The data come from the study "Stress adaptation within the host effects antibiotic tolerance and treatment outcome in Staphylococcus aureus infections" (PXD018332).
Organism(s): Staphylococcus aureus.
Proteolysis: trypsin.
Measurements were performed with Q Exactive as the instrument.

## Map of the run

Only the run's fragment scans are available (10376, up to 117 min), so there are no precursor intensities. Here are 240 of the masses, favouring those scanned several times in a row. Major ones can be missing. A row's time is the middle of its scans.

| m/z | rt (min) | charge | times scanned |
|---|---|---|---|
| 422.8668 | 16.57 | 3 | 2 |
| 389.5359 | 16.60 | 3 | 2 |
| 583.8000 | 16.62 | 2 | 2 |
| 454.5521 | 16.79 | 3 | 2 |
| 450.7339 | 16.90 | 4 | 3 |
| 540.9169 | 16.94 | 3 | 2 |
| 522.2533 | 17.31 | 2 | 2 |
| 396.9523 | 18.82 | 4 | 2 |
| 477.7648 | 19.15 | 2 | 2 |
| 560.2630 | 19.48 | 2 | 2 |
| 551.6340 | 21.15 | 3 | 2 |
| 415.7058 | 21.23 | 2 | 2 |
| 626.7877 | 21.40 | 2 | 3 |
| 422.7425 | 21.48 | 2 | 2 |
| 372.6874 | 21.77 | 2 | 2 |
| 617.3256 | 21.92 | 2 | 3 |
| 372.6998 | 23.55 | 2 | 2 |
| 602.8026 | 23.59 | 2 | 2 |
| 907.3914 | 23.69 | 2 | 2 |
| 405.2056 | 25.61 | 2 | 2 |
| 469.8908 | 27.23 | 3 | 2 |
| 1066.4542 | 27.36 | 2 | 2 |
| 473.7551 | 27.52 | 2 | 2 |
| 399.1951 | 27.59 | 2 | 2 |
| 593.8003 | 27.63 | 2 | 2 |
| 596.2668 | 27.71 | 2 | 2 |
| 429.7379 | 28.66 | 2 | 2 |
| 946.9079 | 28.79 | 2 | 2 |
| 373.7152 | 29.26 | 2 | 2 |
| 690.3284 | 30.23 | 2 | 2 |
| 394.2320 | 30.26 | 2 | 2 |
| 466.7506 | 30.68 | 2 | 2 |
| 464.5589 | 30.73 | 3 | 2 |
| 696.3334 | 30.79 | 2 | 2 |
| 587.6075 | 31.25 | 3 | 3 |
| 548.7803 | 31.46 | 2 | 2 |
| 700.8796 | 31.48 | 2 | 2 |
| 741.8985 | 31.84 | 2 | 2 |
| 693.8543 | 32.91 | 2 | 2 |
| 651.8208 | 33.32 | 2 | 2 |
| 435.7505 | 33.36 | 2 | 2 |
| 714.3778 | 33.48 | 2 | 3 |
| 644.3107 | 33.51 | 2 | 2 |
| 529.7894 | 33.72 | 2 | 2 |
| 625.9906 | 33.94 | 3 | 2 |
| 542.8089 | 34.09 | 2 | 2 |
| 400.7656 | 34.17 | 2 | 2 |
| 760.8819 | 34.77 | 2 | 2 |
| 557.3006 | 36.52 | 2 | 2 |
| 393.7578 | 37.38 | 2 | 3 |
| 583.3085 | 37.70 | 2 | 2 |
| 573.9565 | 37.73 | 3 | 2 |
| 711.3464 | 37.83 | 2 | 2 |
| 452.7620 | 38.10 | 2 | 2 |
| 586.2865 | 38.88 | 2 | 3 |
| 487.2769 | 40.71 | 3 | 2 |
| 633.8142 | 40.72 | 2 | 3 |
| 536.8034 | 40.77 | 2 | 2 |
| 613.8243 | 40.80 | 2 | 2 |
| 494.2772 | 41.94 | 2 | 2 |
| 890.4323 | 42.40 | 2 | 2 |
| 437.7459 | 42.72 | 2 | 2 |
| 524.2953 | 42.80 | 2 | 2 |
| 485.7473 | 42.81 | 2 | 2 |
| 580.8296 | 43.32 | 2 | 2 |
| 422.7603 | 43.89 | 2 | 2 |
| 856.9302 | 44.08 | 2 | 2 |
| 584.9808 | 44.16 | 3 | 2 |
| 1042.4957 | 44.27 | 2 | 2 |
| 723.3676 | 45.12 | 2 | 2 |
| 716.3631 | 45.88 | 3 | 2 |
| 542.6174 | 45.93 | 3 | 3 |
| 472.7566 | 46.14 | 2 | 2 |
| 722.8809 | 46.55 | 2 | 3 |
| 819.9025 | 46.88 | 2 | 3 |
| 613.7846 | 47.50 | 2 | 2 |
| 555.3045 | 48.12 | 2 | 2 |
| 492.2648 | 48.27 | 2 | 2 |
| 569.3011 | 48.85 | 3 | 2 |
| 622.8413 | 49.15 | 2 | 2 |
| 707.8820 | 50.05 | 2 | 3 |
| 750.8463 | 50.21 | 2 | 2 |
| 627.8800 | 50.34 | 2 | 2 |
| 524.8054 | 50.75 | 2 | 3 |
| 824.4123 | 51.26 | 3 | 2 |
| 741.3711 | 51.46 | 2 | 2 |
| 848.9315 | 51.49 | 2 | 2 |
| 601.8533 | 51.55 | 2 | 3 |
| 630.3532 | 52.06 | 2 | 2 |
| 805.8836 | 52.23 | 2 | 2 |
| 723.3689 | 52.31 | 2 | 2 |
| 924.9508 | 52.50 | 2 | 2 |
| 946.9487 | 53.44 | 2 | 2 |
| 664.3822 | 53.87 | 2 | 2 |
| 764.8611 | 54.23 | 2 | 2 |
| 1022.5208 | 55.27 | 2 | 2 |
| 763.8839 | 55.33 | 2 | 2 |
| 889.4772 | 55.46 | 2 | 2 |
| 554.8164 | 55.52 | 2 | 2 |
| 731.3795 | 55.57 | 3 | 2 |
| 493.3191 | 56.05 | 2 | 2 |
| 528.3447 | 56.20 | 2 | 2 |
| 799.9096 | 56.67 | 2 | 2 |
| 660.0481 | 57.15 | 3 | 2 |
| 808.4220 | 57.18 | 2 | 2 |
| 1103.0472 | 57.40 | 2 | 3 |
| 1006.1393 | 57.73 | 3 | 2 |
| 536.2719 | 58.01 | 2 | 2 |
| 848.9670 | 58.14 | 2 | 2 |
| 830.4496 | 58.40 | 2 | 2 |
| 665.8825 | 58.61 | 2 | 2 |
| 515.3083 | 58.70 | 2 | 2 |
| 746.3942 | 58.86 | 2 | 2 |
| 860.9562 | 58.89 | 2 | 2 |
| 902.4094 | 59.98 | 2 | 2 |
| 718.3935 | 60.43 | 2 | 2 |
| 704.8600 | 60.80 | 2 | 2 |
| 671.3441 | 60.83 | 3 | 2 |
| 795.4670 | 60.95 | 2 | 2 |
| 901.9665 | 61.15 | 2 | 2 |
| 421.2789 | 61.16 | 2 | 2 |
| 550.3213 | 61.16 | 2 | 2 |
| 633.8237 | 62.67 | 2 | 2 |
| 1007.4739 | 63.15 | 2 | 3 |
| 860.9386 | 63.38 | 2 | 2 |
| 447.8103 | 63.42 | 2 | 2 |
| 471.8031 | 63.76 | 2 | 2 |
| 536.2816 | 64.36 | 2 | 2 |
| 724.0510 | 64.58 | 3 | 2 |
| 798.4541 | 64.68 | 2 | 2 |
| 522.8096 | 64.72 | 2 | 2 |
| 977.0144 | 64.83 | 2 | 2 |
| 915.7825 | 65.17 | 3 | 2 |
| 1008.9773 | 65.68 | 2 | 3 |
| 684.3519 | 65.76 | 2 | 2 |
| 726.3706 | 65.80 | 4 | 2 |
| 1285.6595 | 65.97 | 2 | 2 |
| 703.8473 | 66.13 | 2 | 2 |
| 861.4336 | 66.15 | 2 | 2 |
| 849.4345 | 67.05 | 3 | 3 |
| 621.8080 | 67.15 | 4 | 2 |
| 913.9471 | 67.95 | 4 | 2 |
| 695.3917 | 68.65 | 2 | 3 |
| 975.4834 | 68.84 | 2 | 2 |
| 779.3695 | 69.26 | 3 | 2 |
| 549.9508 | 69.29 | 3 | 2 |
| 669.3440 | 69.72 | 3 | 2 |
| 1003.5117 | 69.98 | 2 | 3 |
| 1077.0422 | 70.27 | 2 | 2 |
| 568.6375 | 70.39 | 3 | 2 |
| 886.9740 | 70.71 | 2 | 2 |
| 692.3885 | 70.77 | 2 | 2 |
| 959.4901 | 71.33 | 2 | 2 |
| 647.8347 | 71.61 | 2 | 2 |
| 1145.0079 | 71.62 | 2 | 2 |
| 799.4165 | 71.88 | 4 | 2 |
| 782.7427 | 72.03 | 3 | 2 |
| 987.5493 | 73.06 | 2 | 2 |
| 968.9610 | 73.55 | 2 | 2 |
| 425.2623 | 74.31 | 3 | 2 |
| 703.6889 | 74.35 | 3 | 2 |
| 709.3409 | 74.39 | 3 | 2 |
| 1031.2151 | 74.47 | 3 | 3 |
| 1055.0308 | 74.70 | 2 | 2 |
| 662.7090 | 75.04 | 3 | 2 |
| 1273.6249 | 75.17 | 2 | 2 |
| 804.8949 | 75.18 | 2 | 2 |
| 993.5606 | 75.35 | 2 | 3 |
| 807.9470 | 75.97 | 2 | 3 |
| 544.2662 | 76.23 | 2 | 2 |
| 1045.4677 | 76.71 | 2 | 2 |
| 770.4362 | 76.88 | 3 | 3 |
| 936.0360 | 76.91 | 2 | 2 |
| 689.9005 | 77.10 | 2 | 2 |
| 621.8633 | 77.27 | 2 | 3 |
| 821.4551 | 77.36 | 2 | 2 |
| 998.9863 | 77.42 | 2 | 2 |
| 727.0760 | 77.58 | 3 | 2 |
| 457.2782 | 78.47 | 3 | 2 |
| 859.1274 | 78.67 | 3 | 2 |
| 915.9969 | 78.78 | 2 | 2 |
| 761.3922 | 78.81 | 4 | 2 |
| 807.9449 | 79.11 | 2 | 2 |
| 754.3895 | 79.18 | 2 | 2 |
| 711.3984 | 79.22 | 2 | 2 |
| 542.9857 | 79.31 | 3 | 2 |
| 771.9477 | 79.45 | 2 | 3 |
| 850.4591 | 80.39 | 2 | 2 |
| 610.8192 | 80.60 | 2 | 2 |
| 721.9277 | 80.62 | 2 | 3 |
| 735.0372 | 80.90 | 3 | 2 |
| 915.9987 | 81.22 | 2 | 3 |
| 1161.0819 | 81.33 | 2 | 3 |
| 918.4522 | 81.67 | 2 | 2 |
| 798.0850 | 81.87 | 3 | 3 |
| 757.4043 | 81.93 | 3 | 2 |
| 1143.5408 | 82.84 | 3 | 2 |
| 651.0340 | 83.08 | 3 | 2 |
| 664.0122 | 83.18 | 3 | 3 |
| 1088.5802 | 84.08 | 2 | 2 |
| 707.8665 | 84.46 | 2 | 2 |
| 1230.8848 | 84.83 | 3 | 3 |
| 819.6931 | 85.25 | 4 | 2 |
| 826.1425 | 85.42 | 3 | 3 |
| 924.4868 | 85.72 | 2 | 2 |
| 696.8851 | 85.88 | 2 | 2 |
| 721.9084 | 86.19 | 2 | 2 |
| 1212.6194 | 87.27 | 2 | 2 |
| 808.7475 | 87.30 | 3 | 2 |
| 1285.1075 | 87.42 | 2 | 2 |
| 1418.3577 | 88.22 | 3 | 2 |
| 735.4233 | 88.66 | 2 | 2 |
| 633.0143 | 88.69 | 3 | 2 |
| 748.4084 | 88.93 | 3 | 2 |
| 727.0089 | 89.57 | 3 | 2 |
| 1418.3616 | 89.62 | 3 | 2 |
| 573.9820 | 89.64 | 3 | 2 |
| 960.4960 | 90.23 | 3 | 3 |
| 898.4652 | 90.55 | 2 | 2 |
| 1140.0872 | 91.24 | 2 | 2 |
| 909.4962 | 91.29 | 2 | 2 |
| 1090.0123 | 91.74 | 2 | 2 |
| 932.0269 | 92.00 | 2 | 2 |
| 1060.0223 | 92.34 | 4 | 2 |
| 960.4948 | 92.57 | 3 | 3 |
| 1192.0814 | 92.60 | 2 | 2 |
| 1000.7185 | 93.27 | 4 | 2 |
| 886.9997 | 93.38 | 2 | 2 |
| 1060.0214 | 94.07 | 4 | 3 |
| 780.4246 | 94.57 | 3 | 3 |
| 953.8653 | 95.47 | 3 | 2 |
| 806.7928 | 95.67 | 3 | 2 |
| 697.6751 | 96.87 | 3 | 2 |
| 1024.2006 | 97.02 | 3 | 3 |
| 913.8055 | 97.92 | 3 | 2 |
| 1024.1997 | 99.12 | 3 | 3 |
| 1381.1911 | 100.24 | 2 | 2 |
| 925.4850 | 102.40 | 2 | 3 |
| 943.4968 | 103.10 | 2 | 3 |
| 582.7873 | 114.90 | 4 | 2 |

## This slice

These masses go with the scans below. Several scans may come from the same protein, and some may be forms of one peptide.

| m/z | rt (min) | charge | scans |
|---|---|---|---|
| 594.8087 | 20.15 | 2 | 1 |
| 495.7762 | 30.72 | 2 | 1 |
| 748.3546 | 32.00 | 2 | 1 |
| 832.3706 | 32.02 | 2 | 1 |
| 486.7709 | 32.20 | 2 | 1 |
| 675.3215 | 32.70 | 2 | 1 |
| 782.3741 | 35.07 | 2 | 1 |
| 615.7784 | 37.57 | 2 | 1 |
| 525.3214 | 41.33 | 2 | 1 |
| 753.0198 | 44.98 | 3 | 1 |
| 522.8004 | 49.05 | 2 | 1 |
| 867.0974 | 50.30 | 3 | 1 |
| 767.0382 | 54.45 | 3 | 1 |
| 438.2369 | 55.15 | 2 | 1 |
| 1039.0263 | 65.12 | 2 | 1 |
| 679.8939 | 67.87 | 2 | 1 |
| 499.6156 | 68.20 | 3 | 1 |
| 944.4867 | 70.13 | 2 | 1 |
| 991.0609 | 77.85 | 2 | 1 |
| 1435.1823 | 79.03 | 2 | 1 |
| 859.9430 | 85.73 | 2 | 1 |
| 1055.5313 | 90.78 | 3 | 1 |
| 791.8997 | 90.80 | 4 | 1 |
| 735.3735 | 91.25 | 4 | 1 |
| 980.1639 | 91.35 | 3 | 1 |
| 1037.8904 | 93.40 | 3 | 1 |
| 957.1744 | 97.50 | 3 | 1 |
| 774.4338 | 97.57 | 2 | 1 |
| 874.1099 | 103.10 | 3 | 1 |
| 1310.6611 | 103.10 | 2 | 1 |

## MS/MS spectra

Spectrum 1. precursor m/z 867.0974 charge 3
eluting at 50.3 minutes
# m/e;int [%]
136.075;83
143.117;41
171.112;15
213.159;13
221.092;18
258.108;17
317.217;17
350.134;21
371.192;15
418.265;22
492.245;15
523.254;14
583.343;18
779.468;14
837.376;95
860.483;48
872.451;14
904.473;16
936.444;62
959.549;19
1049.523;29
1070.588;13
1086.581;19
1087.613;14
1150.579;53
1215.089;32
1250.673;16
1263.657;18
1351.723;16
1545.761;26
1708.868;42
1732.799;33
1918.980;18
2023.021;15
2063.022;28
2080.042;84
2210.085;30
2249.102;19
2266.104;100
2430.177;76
Proposed peptide: GIYGEGSQVYGHTYQVSNQLTLGK
P(correct): 99%
From: Protein-arginine kinase (mcsB, P65205)
Ions assigned: y3+ = 317.217, y4+ = 418.265, y8+ = 860.483, y9+ = 959.549, y10+ = 1087.613, y11+ = 1250.673, y12+ = 1351.723, y15+ = 1708.868, y16++ = 904.473, y18+ = 2023.021, y19+ = 2080.042, y21+ = 2266.104, y22++ = 1215.089, b2+ = 171.112, y10-NH3+ = 1070.588, y17-NH3+ = 1918.980, y19-NH3+ = 2063.022, a2+ = 143.117, internal-YG = 221.092, internal-YGE = 350.134, internal-TYQV = 492.245, immonium Y = 136.075

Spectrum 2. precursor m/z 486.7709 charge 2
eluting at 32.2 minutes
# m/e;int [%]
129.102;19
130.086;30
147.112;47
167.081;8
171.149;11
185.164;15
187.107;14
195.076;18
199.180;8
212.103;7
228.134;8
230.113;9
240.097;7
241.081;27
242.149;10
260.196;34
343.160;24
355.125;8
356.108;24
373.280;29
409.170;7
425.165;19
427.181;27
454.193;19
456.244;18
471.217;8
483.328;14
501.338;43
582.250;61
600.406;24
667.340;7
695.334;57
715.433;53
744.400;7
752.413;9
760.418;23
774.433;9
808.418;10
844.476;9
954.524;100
Proposed peptide: QEDVQLIK
P(correct): 99%
From: GTP pyrophosphokinase (QU38_16625, A0AA40JKP3)
Ions assigned: y1+ = 147.112, y2+ = 260.196, y3+ = 373.280, y4+ = 501.338, y5+ = 600.406, y6+ = 715.433, y7+ = 844.476, y1-H2O+ = 129.102, y1-NH3+ = 130.086, y4-H2O+ = 483.328, b2-H2O+ = 240.097, b2-NH3+ = 241.081, b3-H2O+ = 355.125, b3-NH3+ = 356.108, b4-H2O+ = 454.193, b5-H2O+ = 582.250, b6-H2O+ = 695.334, b7-H2O+ = 808.418, a2+ = 230.113, internal-VQ = 228.134, internal-QL = 242.149, internal-DVQ = 343.160, internal-DVQL = 456.244

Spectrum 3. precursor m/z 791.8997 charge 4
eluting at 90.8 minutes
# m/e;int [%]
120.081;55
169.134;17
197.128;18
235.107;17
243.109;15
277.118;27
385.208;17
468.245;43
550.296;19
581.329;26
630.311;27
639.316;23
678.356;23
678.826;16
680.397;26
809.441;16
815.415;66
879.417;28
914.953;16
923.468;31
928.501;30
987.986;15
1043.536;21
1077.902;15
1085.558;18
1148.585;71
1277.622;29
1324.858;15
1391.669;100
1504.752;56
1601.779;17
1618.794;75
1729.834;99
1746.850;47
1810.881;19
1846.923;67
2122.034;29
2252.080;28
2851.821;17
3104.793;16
Proposed peptide: FSPVVGDIVEFEVQNINEGYIHQVFER
P(correct): 99%
From: Small ribosomal subunit biogenesis GTPase RsgA (rsgA, P67681)
Ions assigned: y4+ = 550.296, y5+ = 678.356, y7+ = 928.501, y9+ = 1148.585, y10+ = 1277.622, y10++ = 639.316, y11+ = 1391.669, y12+ = 1504.752, y13+ = 1618.794, y14+ = 1746.850, y15++ = 923.468, y16++ = 987.986, y17+ = 2122.034, b2+ = 235.107, b10+ = 1043.536, y10-H2O++ = 630.311, y13-NH3+ = 1601.779, y14-NH3+ = 1729.834, y15-NH3++ = 914.953, internal-PV-CO = 169.134, internal-PV = 197.128, internal-QN = 243.109, internal-EF = 277.118, internal-VGDI = 385.208, internal-PVVGD = 468.245, internal-PVVGDI = 581.329, immonium F = 120.081

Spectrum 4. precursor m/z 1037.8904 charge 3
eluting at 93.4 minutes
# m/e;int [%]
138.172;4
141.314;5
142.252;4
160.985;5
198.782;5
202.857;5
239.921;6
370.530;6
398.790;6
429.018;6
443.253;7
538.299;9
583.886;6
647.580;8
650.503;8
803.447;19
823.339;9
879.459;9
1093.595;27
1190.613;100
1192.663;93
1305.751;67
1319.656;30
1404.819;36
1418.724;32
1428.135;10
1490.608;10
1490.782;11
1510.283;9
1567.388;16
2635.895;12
Proposed peptide: RPPVSNIDTLVIVMSAVEPNFSTQLLDR
P(correct): 90%
From: Small ribosomal subunit biogenesis GTPase RsgA (rsgA, P67681)
Ions assigned: y10+ = 1190.613, y11+ = 1319.656, y12+ = 1418.724, b8+ = 879.459, b10+ = 1093.595, b11+ = 1192.663, b12+ = 1305.751, b13+ = 1404.819, b10-H2O++ = 538.299

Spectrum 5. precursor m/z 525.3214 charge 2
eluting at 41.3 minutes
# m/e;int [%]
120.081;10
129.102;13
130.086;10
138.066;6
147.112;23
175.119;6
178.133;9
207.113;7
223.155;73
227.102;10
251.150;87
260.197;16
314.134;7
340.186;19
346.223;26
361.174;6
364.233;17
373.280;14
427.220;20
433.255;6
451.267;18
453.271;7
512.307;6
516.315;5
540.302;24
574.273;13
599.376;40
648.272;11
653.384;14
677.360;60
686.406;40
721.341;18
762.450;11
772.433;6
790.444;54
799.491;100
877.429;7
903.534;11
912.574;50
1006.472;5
Proposed peptide: HLISPELIK
P(correct): 99%
From: Protein-arginine kinase (mcsB, P65205)
Ions assigned: y1+ = 147.112, y2+ = 260.197, y3+ = 373.280, y5+ = 599.376, y6+ = 686.406, y7+ = 799.491, y8+ = 912.574, b2+ = 251.150, b3+ = 364.233, b4+ = 451.267, b6+ = 677.360, b7+ = 790.444, b8+ = 903.534, y1-H2O+ = 129.102, y1-NH3+ = 130.086, b3-H2O+ = 346.223, b4-H2O+ = 433.255, b7-H2O+ = 772.433, a2+ = 223.155, a7+ = 762.450, p-H2O++ = 516.315, internal-PE = 227.102, internal-SPE = 314.134, internal-PEL = 340.186, internal-ISPE = 427.220, internal-PELI = 453.271

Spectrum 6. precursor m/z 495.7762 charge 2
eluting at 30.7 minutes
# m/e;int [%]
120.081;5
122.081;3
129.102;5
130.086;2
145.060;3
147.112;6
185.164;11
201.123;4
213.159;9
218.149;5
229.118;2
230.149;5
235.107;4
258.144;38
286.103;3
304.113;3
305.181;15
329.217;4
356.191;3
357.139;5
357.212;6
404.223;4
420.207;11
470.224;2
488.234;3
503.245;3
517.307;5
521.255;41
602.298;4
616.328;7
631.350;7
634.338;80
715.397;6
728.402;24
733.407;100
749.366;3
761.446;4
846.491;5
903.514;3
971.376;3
Proposed peptide: SGIVLTDSAK
P(correct): 99%
From: Co-chaperonin GroES (groES, P0A014)
Ions assigned: y1+ = 147.112, y2+ = 218.149, y3+ = 305.181, y4+ = 420.207, y5+ = 521.255, y6+ = 634.338, y7+ = 733.407, y8+ = 846.491, y9+ = 903.514, b2+ = 145.060, b3+ = 258.144, b4+ = 357.212, y1-H2O+ = 129.102, y1-NH3+ = 130.086, y2-NH3+ = 201.123, y5-H2O+ = 503.245, y6-H2O+ = 616.328, y7-H2O+ = 715.397, a3+ = 230.149, a4+ = 329.217, internal-IV-CO = 185.164, internal-IV = 213.159, internal-TDS-H2O = 286.103, internal-TDS = 304.113

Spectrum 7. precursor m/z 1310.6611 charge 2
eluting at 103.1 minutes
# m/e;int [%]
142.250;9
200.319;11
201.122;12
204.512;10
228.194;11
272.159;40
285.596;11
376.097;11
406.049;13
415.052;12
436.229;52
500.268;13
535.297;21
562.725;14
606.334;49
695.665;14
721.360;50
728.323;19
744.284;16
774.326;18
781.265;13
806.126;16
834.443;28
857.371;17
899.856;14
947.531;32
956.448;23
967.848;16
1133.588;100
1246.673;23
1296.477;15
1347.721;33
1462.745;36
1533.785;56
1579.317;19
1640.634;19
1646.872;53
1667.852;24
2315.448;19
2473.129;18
Proposed peptide: SIAIDMDEVLADTLGEIIDAVNFR
P(correct): 99%
From: Putative 5'(3')-deoxyribonucleotidase (SAV0725, P66840)
Ions assigned: y3+ = 436.229, y4+ = 535.297, y5+ = 606.334, y6+ = 721.360, y7+ = 834.443, y8+ = 947.531, y10+ = 1133.588, y11+ = 1246.673, y12+ = 1347.721, y13+ = 1462.745, y14+ = 1533.785, y15+ = 1646.872, b2+ = 201.122, b3+ = 272.159, b5+ = 500.268, b7-H2O+ = 728.323, b8-H2O+ = 857.371

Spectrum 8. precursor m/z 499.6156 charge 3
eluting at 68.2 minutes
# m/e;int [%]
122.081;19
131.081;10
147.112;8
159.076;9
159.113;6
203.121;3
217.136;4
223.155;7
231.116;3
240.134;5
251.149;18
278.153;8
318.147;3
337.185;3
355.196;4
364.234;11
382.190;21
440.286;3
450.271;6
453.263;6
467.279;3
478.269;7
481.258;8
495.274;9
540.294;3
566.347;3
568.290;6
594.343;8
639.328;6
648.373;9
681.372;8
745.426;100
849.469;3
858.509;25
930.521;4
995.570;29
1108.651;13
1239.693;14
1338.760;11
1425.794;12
Proposed peptide: ASVMLHLPGLSIMK
P(correct): 99%
From: Protein-arginine kinase (mcsB, P65205)
Ions assigned: y1+ = 147.112, y2+ = 278.153, y4+ = 478.269, y6+ = 648.373, y7+ = 745.426, y8+ = 858.509, y9+ = 995.570, y10+ = 1108.651, y11+ = 1239.693, y12+ = 1338.760, y13+ = 1425.794, b2+ = 159.076, b6+ = 639.328, b8+ = 849.469, b3-H2O+ = 240.134, a2+ = 131.081, internal-VM-CO = 203.121, internal-LH-CO = 223.155, internal-VM = 231.116, internal-LH = 251.149, internal-SVM = 318.147, internal-PGLS = 355.196, internal-LHL = 364.234, internal-MLH = 382.190, internal-VMLH = 481.258, internal-MLHL = 495.274

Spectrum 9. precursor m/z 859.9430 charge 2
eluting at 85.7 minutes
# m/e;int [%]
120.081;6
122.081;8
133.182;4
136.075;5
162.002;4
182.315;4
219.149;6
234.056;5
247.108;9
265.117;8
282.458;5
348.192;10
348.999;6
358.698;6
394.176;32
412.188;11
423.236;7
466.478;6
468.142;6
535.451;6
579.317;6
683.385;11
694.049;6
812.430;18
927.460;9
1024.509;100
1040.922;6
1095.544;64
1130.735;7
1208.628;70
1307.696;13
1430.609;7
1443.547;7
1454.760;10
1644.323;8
Proposed peptide: YTFVLAPDELFFTR
P(correct): 99%
From: Type VII secretion system protein EssB (essB, Q99WU0)
Ions assigned: y3+ = 423.236, y5+ = 683.385, y6+ = 812.430, y7+ = 927.460, y8+ = 1024.509, y9+ = 1095.544, y10+ = 1208.628, y11+ = 1307.696, y12+ = 1454.760, b2+ = 265.117, b3+ = 412.188, b2-H2O+ = 247.108, b3-H2O+ = 394.176, internal-TFV = 348.192, immonium F = 120.081, immonium Y = 136.075

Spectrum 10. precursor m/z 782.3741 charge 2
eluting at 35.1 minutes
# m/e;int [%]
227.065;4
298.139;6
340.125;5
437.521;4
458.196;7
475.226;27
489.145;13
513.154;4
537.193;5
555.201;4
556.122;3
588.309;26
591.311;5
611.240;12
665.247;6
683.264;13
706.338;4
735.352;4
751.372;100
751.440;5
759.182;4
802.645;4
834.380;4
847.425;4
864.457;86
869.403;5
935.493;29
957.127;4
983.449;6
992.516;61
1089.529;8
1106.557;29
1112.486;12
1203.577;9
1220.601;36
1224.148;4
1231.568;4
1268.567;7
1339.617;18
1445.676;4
Proposed peptide: EDVNNGAIYINGER
P(correct): 99%
From: Tyrosine--tRNA ligase (tyrS, Q99TD5)
Ions assigned: y4+ = 475.226, y5+ = 588.309, y6+ = 751.372, y7+ = 864.457, y8+ = 935.493, y9+ = 992.516, y10+ = 1106.557, y11+ = 1220.601, b10+ = 1089.529, y7-NH3+ = 847.425, b2-H2O+ = 227.065, b5-NH3+ = 555.201, b6-H2O+ = 611.240, b7-NH3+ = 683.264

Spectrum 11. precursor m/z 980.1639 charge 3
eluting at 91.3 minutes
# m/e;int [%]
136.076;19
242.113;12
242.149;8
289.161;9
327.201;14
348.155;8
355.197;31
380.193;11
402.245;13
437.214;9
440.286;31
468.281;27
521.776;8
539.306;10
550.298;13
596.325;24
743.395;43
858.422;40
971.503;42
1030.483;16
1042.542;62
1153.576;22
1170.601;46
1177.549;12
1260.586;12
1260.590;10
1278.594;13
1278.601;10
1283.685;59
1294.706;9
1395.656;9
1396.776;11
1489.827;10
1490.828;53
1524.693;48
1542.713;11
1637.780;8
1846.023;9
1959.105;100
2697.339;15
Proposed peptide: LEHGISYTEFTYTILQAIDFGHLNR
P(correct): 99%
From: Tyrosine--tRNA ligase (tyrS, Q99TD5)
Ions assigned: y2+ = 289.161, y3+ = 402.245, y4+ = 539.306, y5+ = 596.325, y6+ = 743.395, y7+ = 858.422, y8+ = 971.503, y9+ = 1042.542, y9++ = 521.776, y10+ = 1170.601, y11+ = 1283.685, y12+ = 1396.776, b3+ = 380.193, b4+ = 437.214, b5+ = 550.298, b9+ = 1030.483, b10+ = 1177.549, b11+ = 1278.601, b13+ = 1542.713, y10-NH3+ = 1153.576, b11-H2O+ = 1260.590, b13-H2O+ = 1524.693, b14-H2O+ = 1637.780, internal-LQ = 242.149, immonium Y = 136.076

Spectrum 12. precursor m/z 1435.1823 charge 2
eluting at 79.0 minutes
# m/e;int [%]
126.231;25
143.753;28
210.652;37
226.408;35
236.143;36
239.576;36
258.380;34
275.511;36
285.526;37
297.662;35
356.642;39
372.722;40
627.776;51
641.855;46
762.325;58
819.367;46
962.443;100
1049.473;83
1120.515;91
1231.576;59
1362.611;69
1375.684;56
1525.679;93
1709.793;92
Proposed peptide: IQAMGTDTTLQALYNQASSIDDELDR
P(correct): 90%
From: Protein-arginine kinase (mcsB, P65205)
Ions assigned: y6+ = 762.325, y8+ = 962.443, y9+ = 1049.473, y10+ = 1120.515, y12+ = 1362.611, y13+ = 1525.679, y15+ = 1709.793

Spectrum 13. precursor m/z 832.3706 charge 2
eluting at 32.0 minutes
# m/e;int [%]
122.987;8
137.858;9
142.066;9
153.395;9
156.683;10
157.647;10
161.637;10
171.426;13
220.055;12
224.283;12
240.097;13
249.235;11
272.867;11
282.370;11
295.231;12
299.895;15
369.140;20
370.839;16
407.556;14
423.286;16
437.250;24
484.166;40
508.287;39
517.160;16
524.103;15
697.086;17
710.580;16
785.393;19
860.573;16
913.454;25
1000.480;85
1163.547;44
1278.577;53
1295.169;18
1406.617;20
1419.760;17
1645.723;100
Proposed peptide: QEQDYSQNYAYVR
P(correct): 99%
From: Type VII secretion system protein EssB (essB, Q99WU0)
Ions assigned: y3+ = 437.250, y4+ = 508.287, y6+ = 785.393, y7+ = 913.454, y8+ = 1000.480, y9+ = 1163.547, y10+ = 1278.577, y11+ = 1406.617, b2-H2O+ = 240.097, b3-NH3+ = 369.140, b4-NH3+ = 484.166

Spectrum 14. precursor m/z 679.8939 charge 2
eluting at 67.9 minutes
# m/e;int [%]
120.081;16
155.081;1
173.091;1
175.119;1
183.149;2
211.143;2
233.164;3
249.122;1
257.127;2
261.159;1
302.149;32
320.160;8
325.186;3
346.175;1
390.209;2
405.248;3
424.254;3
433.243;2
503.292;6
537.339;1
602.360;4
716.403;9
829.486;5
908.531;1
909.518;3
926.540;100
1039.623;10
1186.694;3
Proposed peptide: ATFLPLNVIQSR
P(correct): 99%
From: Chromosome partition protein Smc (smc, A0AAN1ZNG0)
Ions assigned: y1+ = 175.119, y3+ = 390.209, y4+ = 503.292, y5+ = 602.360, y6+ = 716.403, y7+ = 829.486, y8+ = 926.540, y9+ = 1039.623, y10+ = 1186.694, b2+ = 173.091, b3+ = 320.160, b4+ = 433.243, y8-H2O+ = 908.531, y8-NH3+ = 909.518, b2-H2O+ = 155.081, b3-H2O+ = 302.149, a4+ = 405.248, internal-LP-CO = 183.149, internal-LP = 211.143, internal-FL-CO = 233.164, internal-TF = 249.122, internal-FL = 261.159, internal-PLN = 325.186, internal-PLNV = 424.254, internal-PLNVI = 537.339, immonium F = 120.081

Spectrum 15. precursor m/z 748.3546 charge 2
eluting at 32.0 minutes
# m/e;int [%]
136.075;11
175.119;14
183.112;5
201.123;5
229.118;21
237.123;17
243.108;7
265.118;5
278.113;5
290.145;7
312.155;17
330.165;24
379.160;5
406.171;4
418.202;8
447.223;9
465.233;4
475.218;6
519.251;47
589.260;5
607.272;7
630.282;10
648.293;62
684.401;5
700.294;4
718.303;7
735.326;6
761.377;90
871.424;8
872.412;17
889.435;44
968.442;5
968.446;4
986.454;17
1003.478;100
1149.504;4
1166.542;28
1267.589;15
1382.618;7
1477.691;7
Proposed peptide: LDTYNQLETQDR
P(correct): 99%
From: Protein-arginine kinase (mcsB, P65205)
Ions assigned: y1+ = 175.119, y2+ = 290.145, y3+ = 418.202, y4+ = 519.251, y5+ = 648.293, y6+ = 761.377, y7+ = 889.435, y8+ = 1003.478, y9+ = 1166.542, y10+ = 1267.589, y11+ = 1382.618, b2+ = 229.118, b3+ = 330.165, b5+ = 607.272, b6+ = 735.326, y5-H2O+ = 630.282, y7-H2O+ = 871.424, y7-NH3+ = 872.412, y8-NH3+ = 986.454, b3-H2O+ = 312.155, b4-H2O+ = 475.218, b5-H2O+ = 589.260, b6-NH3+ = 718.303, a2+ = 201.123, internal-TY-CO = 237.123, internal-NQ = 243.108, internal-TY = 265.118, internal-YN = 278.113, internal-TYN = 379.160, internal-YNQ = 406.171, immonium Y = 136.075

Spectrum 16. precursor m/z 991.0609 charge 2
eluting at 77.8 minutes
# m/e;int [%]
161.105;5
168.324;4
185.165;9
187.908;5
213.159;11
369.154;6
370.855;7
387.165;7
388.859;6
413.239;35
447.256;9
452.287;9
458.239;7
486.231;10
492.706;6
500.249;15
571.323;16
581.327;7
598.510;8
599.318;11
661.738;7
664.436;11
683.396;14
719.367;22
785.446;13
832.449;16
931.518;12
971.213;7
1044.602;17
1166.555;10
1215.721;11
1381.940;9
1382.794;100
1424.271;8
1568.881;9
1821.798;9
Proposed peptide: IVEAWPAGLIVLSGQSGVGK
P(correct): 90%
From: Small ribosomal subunit biogenesis GTPase RsgA (rsgA, P67681)
Ions assigned: y5+ = 447.256, y8+ = 719.367, y9+ = 832.449, y10+ = 931.518, y11+ = 1044.602, y15+ = 1382.794, y16+ = 1568.881, b2+ = 213.159, b4+ = 413.239, b5+ = 599.318, y15-NH3++ = 683.396, a2+ = 185.165, a5+ = 571.323, internal-EAW-H2O = 369.154, internal-EAW = 387.165, internal-PAGLI = 452.287, internal-VEAW = 486.231

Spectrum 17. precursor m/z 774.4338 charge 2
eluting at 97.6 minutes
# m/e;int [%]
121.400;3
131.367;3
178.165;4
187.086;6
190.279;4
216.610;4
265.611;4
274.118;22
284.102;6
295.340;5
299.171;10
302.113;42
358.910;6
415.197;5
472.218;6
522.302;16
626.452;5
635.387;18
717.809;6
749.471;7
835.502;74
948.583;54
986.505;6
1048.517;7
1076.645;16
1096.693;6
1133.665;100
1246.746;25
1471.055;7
Proposed peptide: DWLGQISLISFLR
P(correct): 99%
From: Tyrosine--tRNA ligase (tyrS, Q99TD5)
Ions assigned: y4+ = 522.302, y5+ = 635.387, y7+ = 835.502, y8+ = 948.583, y9+ = 1076.645, y10+ = 1133.665, y11+ = 1246.746, b2+ = 302.113, b3+ = 415.197, b4+ = 472.218, b2-H2O+ = 284.102, a2+ = 274.118, internal-LGQ = 299.171

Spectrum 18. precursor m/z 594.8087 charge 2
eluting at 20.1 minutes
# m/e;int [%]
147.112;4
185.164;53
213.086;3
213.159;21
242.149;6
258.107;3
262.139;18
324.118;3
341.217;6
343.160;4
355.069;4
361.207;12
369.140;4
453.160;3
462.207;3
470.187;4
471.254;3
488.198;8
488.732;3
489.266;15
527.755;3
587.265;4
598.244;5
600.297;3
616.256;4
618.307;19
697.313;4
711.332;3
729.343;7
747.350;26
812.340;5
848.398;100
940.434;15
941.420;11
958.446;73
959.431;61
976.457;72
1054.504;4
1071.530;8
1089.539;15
Proposed peptide: VLQTEEQVDK
P(correct): 99%
From: Tyrosine--tRNA ligase (tyrS, Q99TD5)
Ions assigned: y1+ = 147.112, y2+ = 262.139, y3+ = 361.207, y4+ = 489.266, y5+ = 618.307, y6+ = 747.350, y7+ = 848.398, y8+ = 976.457, y8++ = 488.732, y9+ = 1089.539, b2+ = 213.159, b3+ = 341.217, y4-H2O+ = 471.254, y5-H2O+ = 600.297, y6-H2O+ = 729.343, y8-H2O+ = 958.446, y8-NH3+ = 959.431, y9-H2O+ = 1071.530, a2+ = 185.164, internal-LQ = 242.149, internal-EQ = 258.107, internal-QVD = 343.160, internal-QTEE = 488.198

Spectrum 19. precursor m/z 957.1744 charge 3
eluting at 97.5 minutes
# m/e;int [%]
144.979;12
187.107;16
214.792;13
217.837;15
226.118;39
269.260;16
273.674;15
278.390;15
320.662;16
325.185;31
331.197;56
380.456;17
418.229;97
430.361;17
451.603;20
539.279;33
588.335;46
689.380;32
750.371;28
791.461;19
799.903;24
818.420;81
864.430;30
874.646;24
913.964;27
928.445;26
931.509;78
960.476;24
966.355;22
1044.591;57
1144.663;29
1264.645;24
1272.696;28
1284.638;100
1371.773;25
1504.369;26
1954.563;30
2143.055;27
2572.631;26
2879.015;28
Proposed peptide: DVPQVTLSNDTTNIVEVLIETGISPSK
P(correct): 90%
From: Tyrosine--tRNA ligase (tyrS, Q99TD5)
Ions assigned: y3+ = 331.197, y4+ = 418.229, y6+ = 588.335, y7+ = 689.380, y8+ = 818.420, y9+ = 931.509, y10+ = 1044.591, y12+ = 1272.696, y13+ = 1371.773, b5+ = 539.279, a2+ = 187.107, internal-PQ = 226.118, internal-VPQ = 325.185

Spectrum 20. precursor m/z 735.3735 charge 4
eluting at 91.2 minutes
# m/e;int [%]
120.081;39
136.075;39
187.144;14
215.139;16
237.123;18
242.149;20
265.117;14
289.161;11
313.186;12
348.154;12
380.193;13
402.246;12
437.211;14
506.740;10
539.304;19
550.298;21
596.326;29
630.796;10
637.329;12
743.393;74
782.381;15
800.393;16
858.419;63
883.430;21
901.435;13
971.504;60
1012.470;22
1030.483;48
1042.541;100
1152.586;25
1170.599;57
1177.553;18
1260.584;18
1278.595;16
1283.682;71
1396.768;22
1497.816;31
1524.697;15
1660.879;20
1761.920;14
The same neutral mass as scan 11, in a different charge state and at about the same time. Shared peaks include that scan's y5+, y6+, y7+, y8+, y9+, y10+, y11+ and y12+.
Proposed peptide: LEHGISYTEFTYTILQAIDFGHLNR
P(correct): 99%
From: Tyrosine--tRNA ligase (tyrS, Q99TD5)
Ions assigned: y2+ = 289.161, y3+ = 402.246, y4+ = 539.304, y5+ = 596.326, y6+ = 743.393, y7+ = 858.419, y8+ = 971.504, y9+ = 1042.541, y10+ = 1170.599, y11+ = 1283.682, y12+ = 1396.768, y13+ = 1497.816, y14+ = 1660.879, y15+ = 1761.920, b3+ = 380.193, b4+ = 437.211, b5+ = 550.298, b6+ = 637.329, b7+ = 800.393, b8+ = 901.435, b9+ = 1030.483, b10+ = 1177.553, b11+ = 1278.595, y10-H2O+ = 1152.586, b7-H2O+ = 782.381, b8-H2O+ = 883.430, b9-H2O+ = 1012.470, b9-H2O++ = 506.740, b11-H2O+ = 1260.584, b11-H2O++ = 630.796, b13-H2O+ = 1524.697, a2+ = 215.139, internal-YT-CO = 237.123, internal-LQ = 242.149, internal-YT = 265.117, internal-LQA = 313.186, immonium F = 120.081, immonium Y = 136.075

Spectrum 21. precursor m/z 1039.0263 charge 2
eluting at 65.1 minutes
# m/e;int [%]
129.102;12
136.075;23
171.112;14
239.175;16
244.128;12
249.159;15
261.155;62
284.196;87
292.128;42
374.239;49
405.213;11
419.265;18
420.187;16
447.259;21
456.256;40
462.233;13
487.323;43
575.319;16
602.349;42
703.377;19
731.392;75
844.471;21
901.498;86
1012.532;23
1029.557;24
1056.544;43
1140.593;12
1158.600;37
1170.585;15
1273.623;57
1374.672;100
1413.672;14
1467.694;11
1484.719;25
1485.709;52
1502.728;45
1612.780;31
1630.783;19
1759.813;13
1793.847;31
Proposed peptide: GLIYQQTDEQGIEDLLNK
P(correct): 99%
From: Tyrosine--tRNA ligase (tyrS, Q99TD5)
Ions assigned: y2+ = 261.155, y3+ = 374.239, y4+ = 487.323, y5+ = 602.349, y6+ = 731.392, y7+ = 844.471, y8+ = 901.498, y9+ = 1029.557, y10+ = 1158.600, y11+ = 1273.623, y12+ = 1374.672, y13+ = 1502.728, y14+ = 1630.783, y15+ = 1793.847, b2+ = 171.112, b3+ = 284.196, b4+ = 447.259, b5+ = 575.319, b6+ = 703.377, y1-H2O+ = 129.102, y2-NH3+ = 244.128, y9-NH3+ = 1012.532, y10-H2O+ = 1140.593, y13-H2O+ = 1484.719, y13-NH3+ = 1485.709, y14-H2O+ = 1612.780, a4+ = 419.265, internal-YQ = 292.128, internal-IYQ = 405.213, internal-YQQ = 420.187, immonium Y = 136.075

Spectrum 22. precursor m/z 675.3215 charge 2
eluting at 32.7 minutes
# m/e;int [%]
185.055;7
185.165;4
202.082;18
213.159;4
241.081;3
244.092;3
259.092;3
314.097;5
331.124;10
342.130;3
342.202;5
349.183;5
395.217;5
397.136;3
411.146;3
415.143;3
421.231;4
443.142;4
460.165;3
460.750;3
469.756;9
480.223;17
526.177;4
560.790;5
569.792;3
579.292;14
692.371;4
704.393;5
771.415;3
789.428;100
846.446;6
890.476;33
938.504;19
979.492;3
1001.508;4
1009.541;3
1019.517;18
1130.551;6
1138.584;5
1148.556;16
Proposed peptide: SNEETPIVMSSR
P(correct): 99%
From: Protein-arginine kinase (mcsB, P65205)
Ions assigned: y3+ = 349.183, y4+ = 480.223, y5+ = 579.292, y6+ = 692.371, y7+ = 789.428, y7++ = 395.217, y8+ = 890.476, y9+ = 1019.517, y10+ = 1148.556, b2+ = 202.082, b3+ = 331.124, b4+ = 460.165, y7-H2O+ = 771.415, y9-H2O+ = 1001.508, y10-H2O+ = 1130.551, b2-NH3+ = 185.055, b3-NH3+ = 314.097, b4-NH3+ = 443.142, internal-EE-H2O = 241.081, internal-NE = 244.092, internal-EE = 259.092
Probably mixed in: VLEAPHTTVIDR, charge 2, m/z 675.87; its peaks: b2+ = 213.159, b3+ = 342.202, y6+ = 704.393, y8+ = 938.504, y9+ = 1009.541, y10+ = 1138.584

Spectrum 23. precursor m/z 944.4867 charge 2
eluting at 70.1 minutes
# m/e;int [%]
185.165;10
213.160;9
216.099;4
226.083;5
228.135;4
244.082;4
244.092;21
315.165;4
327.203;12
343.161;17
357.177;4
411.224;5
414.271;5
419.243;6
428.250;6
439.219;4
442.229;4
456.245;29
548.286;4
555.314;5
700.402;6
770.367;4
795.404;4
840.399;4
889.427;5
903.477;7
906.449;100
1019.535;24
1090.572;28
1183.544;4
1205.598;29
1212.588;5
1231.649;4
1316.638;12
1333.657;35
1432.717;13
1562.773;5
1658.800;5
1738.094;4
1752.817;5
Proposed peptide: VINEVQDALPNFELMR
P(correct): 99%
From: Protein-arginine kinase (mcsB, P65205)
Ions assigned: y3+ = 419.243, y4+ = 548.286, y7+ = 906.449, y8+ = 1019.535, y9+ = 1090.572, y10+ = 1205.598, y11+ = 1333.657, y12+ = 1432.717, b2+ = 213.160, b3+ = 327.203, b4+ = 456.245, b5+ = 555.314, y7-NH3+ = 889.427, y11-NH3+ = 1316.638, b4-NH3+ = 439.219, a2+ = 185.165, a4+ = 428.250, internal-NE-CO = 216.099, internal-NE-H2O = 226.083, internal-IN = 228.135, internal-NE = 244.092, internal-NEV = 343.161, internal-INE = 357.177

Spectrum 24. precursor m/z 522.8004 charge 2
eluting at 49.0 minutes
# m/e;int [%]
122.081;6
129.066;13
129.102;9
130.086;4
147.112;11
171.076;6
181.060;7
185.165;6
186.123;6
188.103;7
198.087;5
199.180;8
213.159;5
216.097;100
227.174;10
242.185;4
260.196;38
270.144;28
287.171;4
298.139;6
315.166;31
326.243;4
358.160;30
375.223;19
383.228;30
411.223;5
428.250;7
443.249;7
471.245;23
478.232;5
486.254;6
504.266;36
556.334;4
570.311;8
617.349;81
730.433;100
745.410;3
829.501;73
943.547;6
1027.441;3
Proposed peptide: TNVLIEDLK
P(correct): 99%
From: Tyrosine--tRNA ligase (tyrS, Q99TD5)
Ions assigned: y1+ = 147.112, y2+ = 260.196, y3+ = 375.223, y4+ = 504.266, y5+ = 617.349, y6+ = 730.433, y7+ = 829.501, y8+ = 943.547, b2+ = 216.097, b3+ = 315.166, b4+ = 428.250, y1-H2O+ = 129.102, y1-NH3+ = 130.086, y2-H2O+ = 242.185, y4-H2O+ = 486.254, b2-H2O+ = 198.087, b3-NH3+ = 298.139, b4-NH3+ = 411.223, a2+ = 188.103, a3+ = 287.171, internal-VL-CO = 185.165, internal-LI-CO = 199.180, internal-VL = 213.159, internal-LI = 227.174, internal-VLI = 326.243, internal-IED = 358.160, internal-LIED = 471.245

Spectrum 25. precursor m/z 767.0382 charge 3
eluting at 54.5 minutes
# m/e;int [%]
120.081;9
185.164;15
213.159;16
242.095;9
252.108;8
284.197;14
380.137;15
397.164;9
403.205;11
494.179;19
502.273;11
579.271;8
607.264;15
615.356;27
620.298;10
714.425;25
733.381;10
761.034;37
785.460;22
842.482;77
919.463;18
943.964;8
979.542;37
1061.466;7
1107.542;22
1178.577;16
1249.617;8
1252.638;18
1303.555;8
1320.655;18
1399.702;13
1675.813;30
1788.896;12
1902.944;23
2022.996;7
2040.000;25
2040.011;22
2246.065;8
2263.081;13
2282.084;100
Proposed peptide: QMHNIFEFGTDHGAVLVNNR
P(correct): 99%
From: Tyrosine--tRNA ligase (tyrS, Q99TD5)
Ions assigned: y3+ = 403.205, y4+ = 502.273, y5+ = 615.356, y6+ = 714.425, y7+ = 785.460, y8+ = 842.482, y9+ = 979.542, y12+ = 1252.638, y13+ = 1399.702, y15+ = 1675.813, y16+ = 1788.896, y17+ = 1902.944, y18+ = 2040.000, b3+ = 397.164, b2-H2O+ = 242.095, b3-NH3+ = 380.137, b4-NH3+ = 494.179, b5-NH3+ = 607.264, p-H2O+++ = 761.034, internal-VL-CO = 185.164, internal-VL = 213.159, internal-HN = 252.108, internal-AVL = 284.197, immonium F = 120.081

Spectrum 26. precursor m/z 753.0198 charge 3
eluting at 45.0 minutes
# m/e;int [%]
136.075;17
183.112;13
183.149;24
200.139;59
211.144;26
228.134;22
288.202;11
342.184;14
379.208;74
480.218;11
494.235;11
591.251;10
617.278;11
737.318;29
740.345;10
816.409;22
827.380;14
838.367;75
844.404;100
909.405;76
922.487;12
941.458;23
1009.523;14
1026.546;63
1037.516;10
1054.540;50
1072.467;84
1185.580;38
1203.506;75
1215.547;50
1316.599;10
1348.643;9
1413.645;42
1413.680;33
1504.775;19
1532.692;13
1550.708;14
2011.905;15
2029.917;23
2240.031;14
Proposed peptide: NLENHVHPLMYATENDGFR
P(correct): 99%
From: Protein-arginine kinase (mcsB, P65205)
Ions assigned: y3+ = 379.208, y4+ = 494.235, y6+ = 737.318, y7+ = 838.367, y8+ = 909.405, y9+ = 1072.467, y10+ = 1203.506, y11+ = 1316.599, y12+ = 1413.645, y13+ = 1550.708, y17+ = 2029.917, b2+ = 228.134, b7+ = 844.404, b8+ = 941.458, b9+ = 1054.540, b10+ = 1185.580, b11+ = 1348.643, y13-H2O+ = 1532.692, y17-H2O+ = 2011.905, b5-NH3+ = 591.251, b7-NH3+ = 827.380, b9-NH3+ = 1037.516, a2+ = 200.139, a7+ = 816.409, a9+ = 1026.546, internal-PL-CO = 183.149, internal-PL = 211.144, internal-PLM = 342.184, internal-ENHV = 480.218, immonium Y = 136.075

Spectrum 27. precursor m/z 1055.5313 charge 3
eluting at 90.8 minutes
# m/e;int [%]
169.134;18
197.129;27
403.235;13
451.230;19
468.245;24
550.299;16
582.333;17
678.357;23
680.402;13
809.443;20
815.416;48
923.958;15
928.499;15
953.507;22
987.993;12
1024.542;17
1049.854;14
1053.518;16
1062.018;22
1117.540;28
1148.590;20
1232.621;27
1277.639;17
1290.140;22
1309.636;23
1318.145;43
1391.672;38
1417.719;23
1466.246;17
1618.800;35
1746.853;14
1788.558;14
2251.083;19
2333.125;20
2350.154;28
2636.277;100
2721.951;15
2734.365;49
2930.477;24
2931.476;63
Same neutral mass as scan 3, at another charge and at about the same time. Shared peaks include that scan's y5+, y7+, y9+, y10+, y11+, y13+, y14+ and y16++.
Proposed peptide: FSPVVGDIVEFEVQNINEGYIHQVFER
P(correct): 99%
From: Small ribosomal subunit biogenesis GTPase RsgA (rsgA, P67681)
Ions assigned: y3+ = 451.230, y4+ = 550.299, y5+ = 678.357, y7+ = 928.499, y9+ = 1148.590, y10+ = 1277.639, y11+ = 1391.672, y13+ = 1618.800, y14+ = 1746.853, y16++ = 987.993, y18+ = 2251.083, y22++ = 1318.145, y23+ = 2734.365, y25+ = 2930.477, b21+ = 2350.154, y18-NH3++ = 1117.540, y22-NH3++ = 1309.636, b21-NH3+ = 2333.125, p-NH3+++ = 1049.854, internal-PV-CO = 169.134, internal-PV = 197.129, internal-PVVGD = 468.245, y25+ 13C = 2931.476

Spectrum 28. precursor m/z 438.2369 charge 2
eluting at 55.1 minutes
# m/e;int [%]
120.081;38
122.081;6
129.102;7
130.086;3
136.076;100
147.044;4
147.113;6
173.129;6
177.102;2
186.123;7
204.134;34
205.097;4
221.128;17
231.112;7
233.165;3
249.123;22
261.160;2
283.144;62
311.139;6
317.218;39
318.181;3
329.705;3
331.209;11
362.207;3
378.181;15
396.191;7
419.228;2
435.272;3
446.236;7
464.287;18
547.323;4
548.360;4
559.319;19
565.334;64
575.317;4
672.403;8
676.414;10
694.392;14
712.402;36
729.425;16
Proposed peptide: YFTFLGK
P(correct): 99%
From: Tyrosine--tRNA ligase (tyrS, Q99TD5)
Ions assigned: y1+ = 147.113, y2+ = 204.134, y3+ = 317.218, y4+ = 464.287, y5+ = 565.334, y6+ = 712.402, b2+ = 311.139, y1-H2O+ = 129.102, y1-NH3+ = 130.086, y2-H2O+ = 186.123, y5-H2O+ = 547.323, y6-H2O+ = 694.392, a2+ = 283.144, internal-FT-CO = 221.128, internal-FT-H2O = 231.112, internal-FL-CO = 233.165, internal-FT = 249.123, internal-FL = 261.160, internal-FLG = 318.181, internal-TFL = 362.207, internal-FTF-H2O = 378.181, internal-FTF = 396.191, internal-TFLG = 419.228, immonium F = 120.081, immonium Y = 136.076

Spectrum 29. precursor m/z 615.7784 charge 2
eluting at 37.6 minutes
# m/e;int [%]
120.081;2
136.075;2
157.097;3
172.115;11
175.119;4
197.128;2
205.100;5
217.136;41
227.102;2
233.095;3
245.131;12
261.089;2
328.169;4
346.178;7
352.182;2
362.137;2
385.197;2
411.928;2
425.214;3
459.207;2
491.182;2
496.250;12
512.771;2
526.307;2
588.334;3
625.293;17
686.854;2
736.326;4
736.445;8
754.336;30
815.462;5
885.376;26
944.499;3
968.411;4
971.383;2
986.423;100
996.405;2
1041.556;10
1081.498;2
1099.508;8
Proposed peptide: MITMEEASYR
P(correct): 99%
From: Protein-arginine kinase (mcsB, P65205)
Ions assigned: y1+ = 175.119, y3+ = 425.214, y4+ = 496.250, y5+ = 625.293, y6+ = 754.336, y7+ = 885.376, y8+ = 986.423, y9+ = 1099.508, b2+ = 245.131, b3+ = 346.178, y6-H2O+ = 736.326, y8-H2O+ = 968.411, y9-H2O+ = 1081.498, b3-H2O+ = 328.169, b4-H2O+ = 459.207, a2+ = 217.136, internal-TM-CO = 205.100, internal-TM = 233.095, internal-ME = 261.089, internal-TME = 362.137, internal-TMEE = 491.182, immonium Y = 136.075

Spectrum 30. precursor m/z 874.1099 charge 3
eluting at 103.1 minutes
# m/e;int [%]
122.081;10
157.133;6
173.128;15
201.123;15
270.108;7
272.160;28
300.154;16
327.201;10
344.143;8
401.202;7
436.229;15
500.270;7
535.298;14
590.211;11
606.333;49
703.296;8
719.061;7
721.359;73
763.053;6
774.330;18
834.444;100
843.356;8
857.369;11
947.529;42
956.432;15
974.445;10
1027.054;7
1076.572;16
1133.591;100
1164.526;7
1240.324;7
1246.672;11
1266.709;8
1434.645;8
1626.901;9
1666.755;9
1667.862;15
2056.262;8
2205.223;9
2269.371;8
Same neutral mass as scan 7, in a different charge state and at about the same time. Recurring here: scan 7's y3+, y4+, y5+, y6+, y7+, y8+, y10+ and y11+.
Proposed peptide: SIAIDMDEVLADTLGEIIDAVNFR
P(correct): 99%
From: Putative 5'(3')-deoxyribonucleotidase (SAV0725, P66840)
Ions assigned: y3+ = 436.229, y4+ = 535.298, y5+ = 606.333, y6+ = 721.359, y7+ = 834.444, y8+ = 947.529, y9+ = 1076.572, y10+ = 1133.591, y11+ = 1246.672, b2+ = 201.123, b3+ = 272.160, b5+ = 500.270, b9+ = 974.445, b8-H2O+ = 857.369, b9-H2O+ = 956.432, a2+ = 173.128, internal-AID = 300.154, internal-DEV = 344.143, internal-LADT = 401.202

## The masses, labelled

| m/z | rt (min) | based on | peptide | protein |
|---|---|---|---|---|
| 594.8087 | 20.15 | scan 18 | VLQTEEQVDK | tyrS |
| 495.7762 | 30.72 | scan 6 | SGIVLTDSAK | groES |
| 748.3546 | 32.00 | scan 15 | LDTYNQLETQDR | mcsB |
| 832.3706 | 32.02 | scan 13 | QEQDYSQNYAYVR | essB |
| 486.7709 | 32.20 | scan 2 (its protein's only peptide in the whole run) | QEDVQLIK | GTP pyrophosphokinase (A0AA40JKP3) (rests on one peptide) |
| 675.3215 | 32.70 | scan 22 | SNEETPIVMSSR | mcsB |
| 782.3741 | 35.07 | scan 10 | EDVNNGAIYINGER | tyrS |
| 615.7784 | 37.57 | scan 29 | MITMEEASYR | mcsB |
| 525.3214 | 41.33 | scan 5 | HLISPELIK | mcsB |
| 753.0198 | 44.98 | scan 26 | NLENHVHPLMYATENDGFR | mcsB |
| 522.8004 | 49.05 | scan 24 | TNVLIEDLK | tyrS |
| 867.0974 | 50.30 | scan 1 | GIYGEGSQVYGHTYQVSNQLTLGK | mcsB |
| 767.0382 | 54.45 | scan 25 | QMHNIFEFGTDHGAVLVNNR | tyrS |
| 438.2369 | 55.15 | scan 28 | YFTFLGK | tyrS |
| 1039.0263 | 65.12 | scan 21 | GLIYQQTDEQGIEDLLNK | tyrS |
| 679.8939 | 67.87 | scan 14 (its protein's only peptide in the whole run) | ATFLPLNVIQSR | smc (rests on one peptide) |
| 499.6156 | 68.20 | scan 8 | ASVMLHLPGLSIMK | mcsB |
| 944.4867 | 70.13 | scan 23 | VINEVQDALPNFELMR | mcsB |
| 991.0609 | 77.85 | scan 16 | IVEAWPAGLIVLSGQSGVGK | rsgA |
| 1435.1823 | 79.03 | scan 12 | IQAMGTDTTLQALYNQASSIDDELDR | mcsB |
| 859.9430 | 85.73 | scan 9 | YTFVLAPDELFFTR | essB |
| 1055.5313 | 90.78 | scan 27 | FSPVVGDIVEFEVQNINEGYIHQVFER | rsgA |
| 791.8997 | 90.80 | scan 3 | FSPVVGDIVEFEVQNINEGYIHQVFER | rsgA |
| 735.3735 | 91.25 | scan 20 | LEHGISYTEFTYTILQAIDFGHLNR | tyrS |
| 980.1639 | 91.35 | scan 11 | LEHGISYTEFTYTILQAIDFGHLNR | tyrS |
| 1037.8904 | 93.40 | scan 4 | RPPVSNIDTLVIVMSAVEPNFSTQLLDR | rsgA |
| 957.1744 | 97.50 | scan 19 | DVPQVTLSNDTTNIVEVLIETGISPSK | tyrS |
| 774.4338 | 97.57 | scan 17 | DWLGQISLISFLR | tyrS |
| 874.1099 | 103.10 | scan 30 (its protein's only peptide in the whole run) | SIAIDMDEVLADTLGEIIDAVNFR | SAV0725 (rests on one peptide) |
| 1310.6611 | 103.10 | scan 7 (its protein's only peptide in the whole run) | SIAIDMDEVLADTLGEIIDAVNFR | SAV0725 (rests on one peptide) |

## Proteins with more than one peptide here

- Scans 1, 5, 8, 12, 15, 22, 23, 26 and 29: 9 peptides of Protein-arginine kinase (mcsB, P65205). These scans cover residues 15-26, 32-66, 82-90, 116-141, 167-180, 198-221, 248-259 and 272-281 of its 335 residues.
- Scans 3, 4, 16 and 27: 3 peptides of Small ribosomal subunit biogenesis GTPase RsgA (rsgA, P67681). These scans cover residues 36-62, 68-95 and 151-170 of its 291 residues.
- Scans 9 and 13: 2 peptides of Type VII secretion system protein EssB (essB, Q99WU0). These scans cover residues 112-125 and 208-220 of its 444 residues.
- Scans 10, 11, 17, 18, 19, 20, 21, 24, 25 and 28: 9 peptides of Tyrosine--tRNA ligase (tyrS, Q99TD5). These scans cover residues 2-10, 13-30, 89-98, 106-138, 159-183, 270-276, 342-368 and 373-386 of its 420 residues.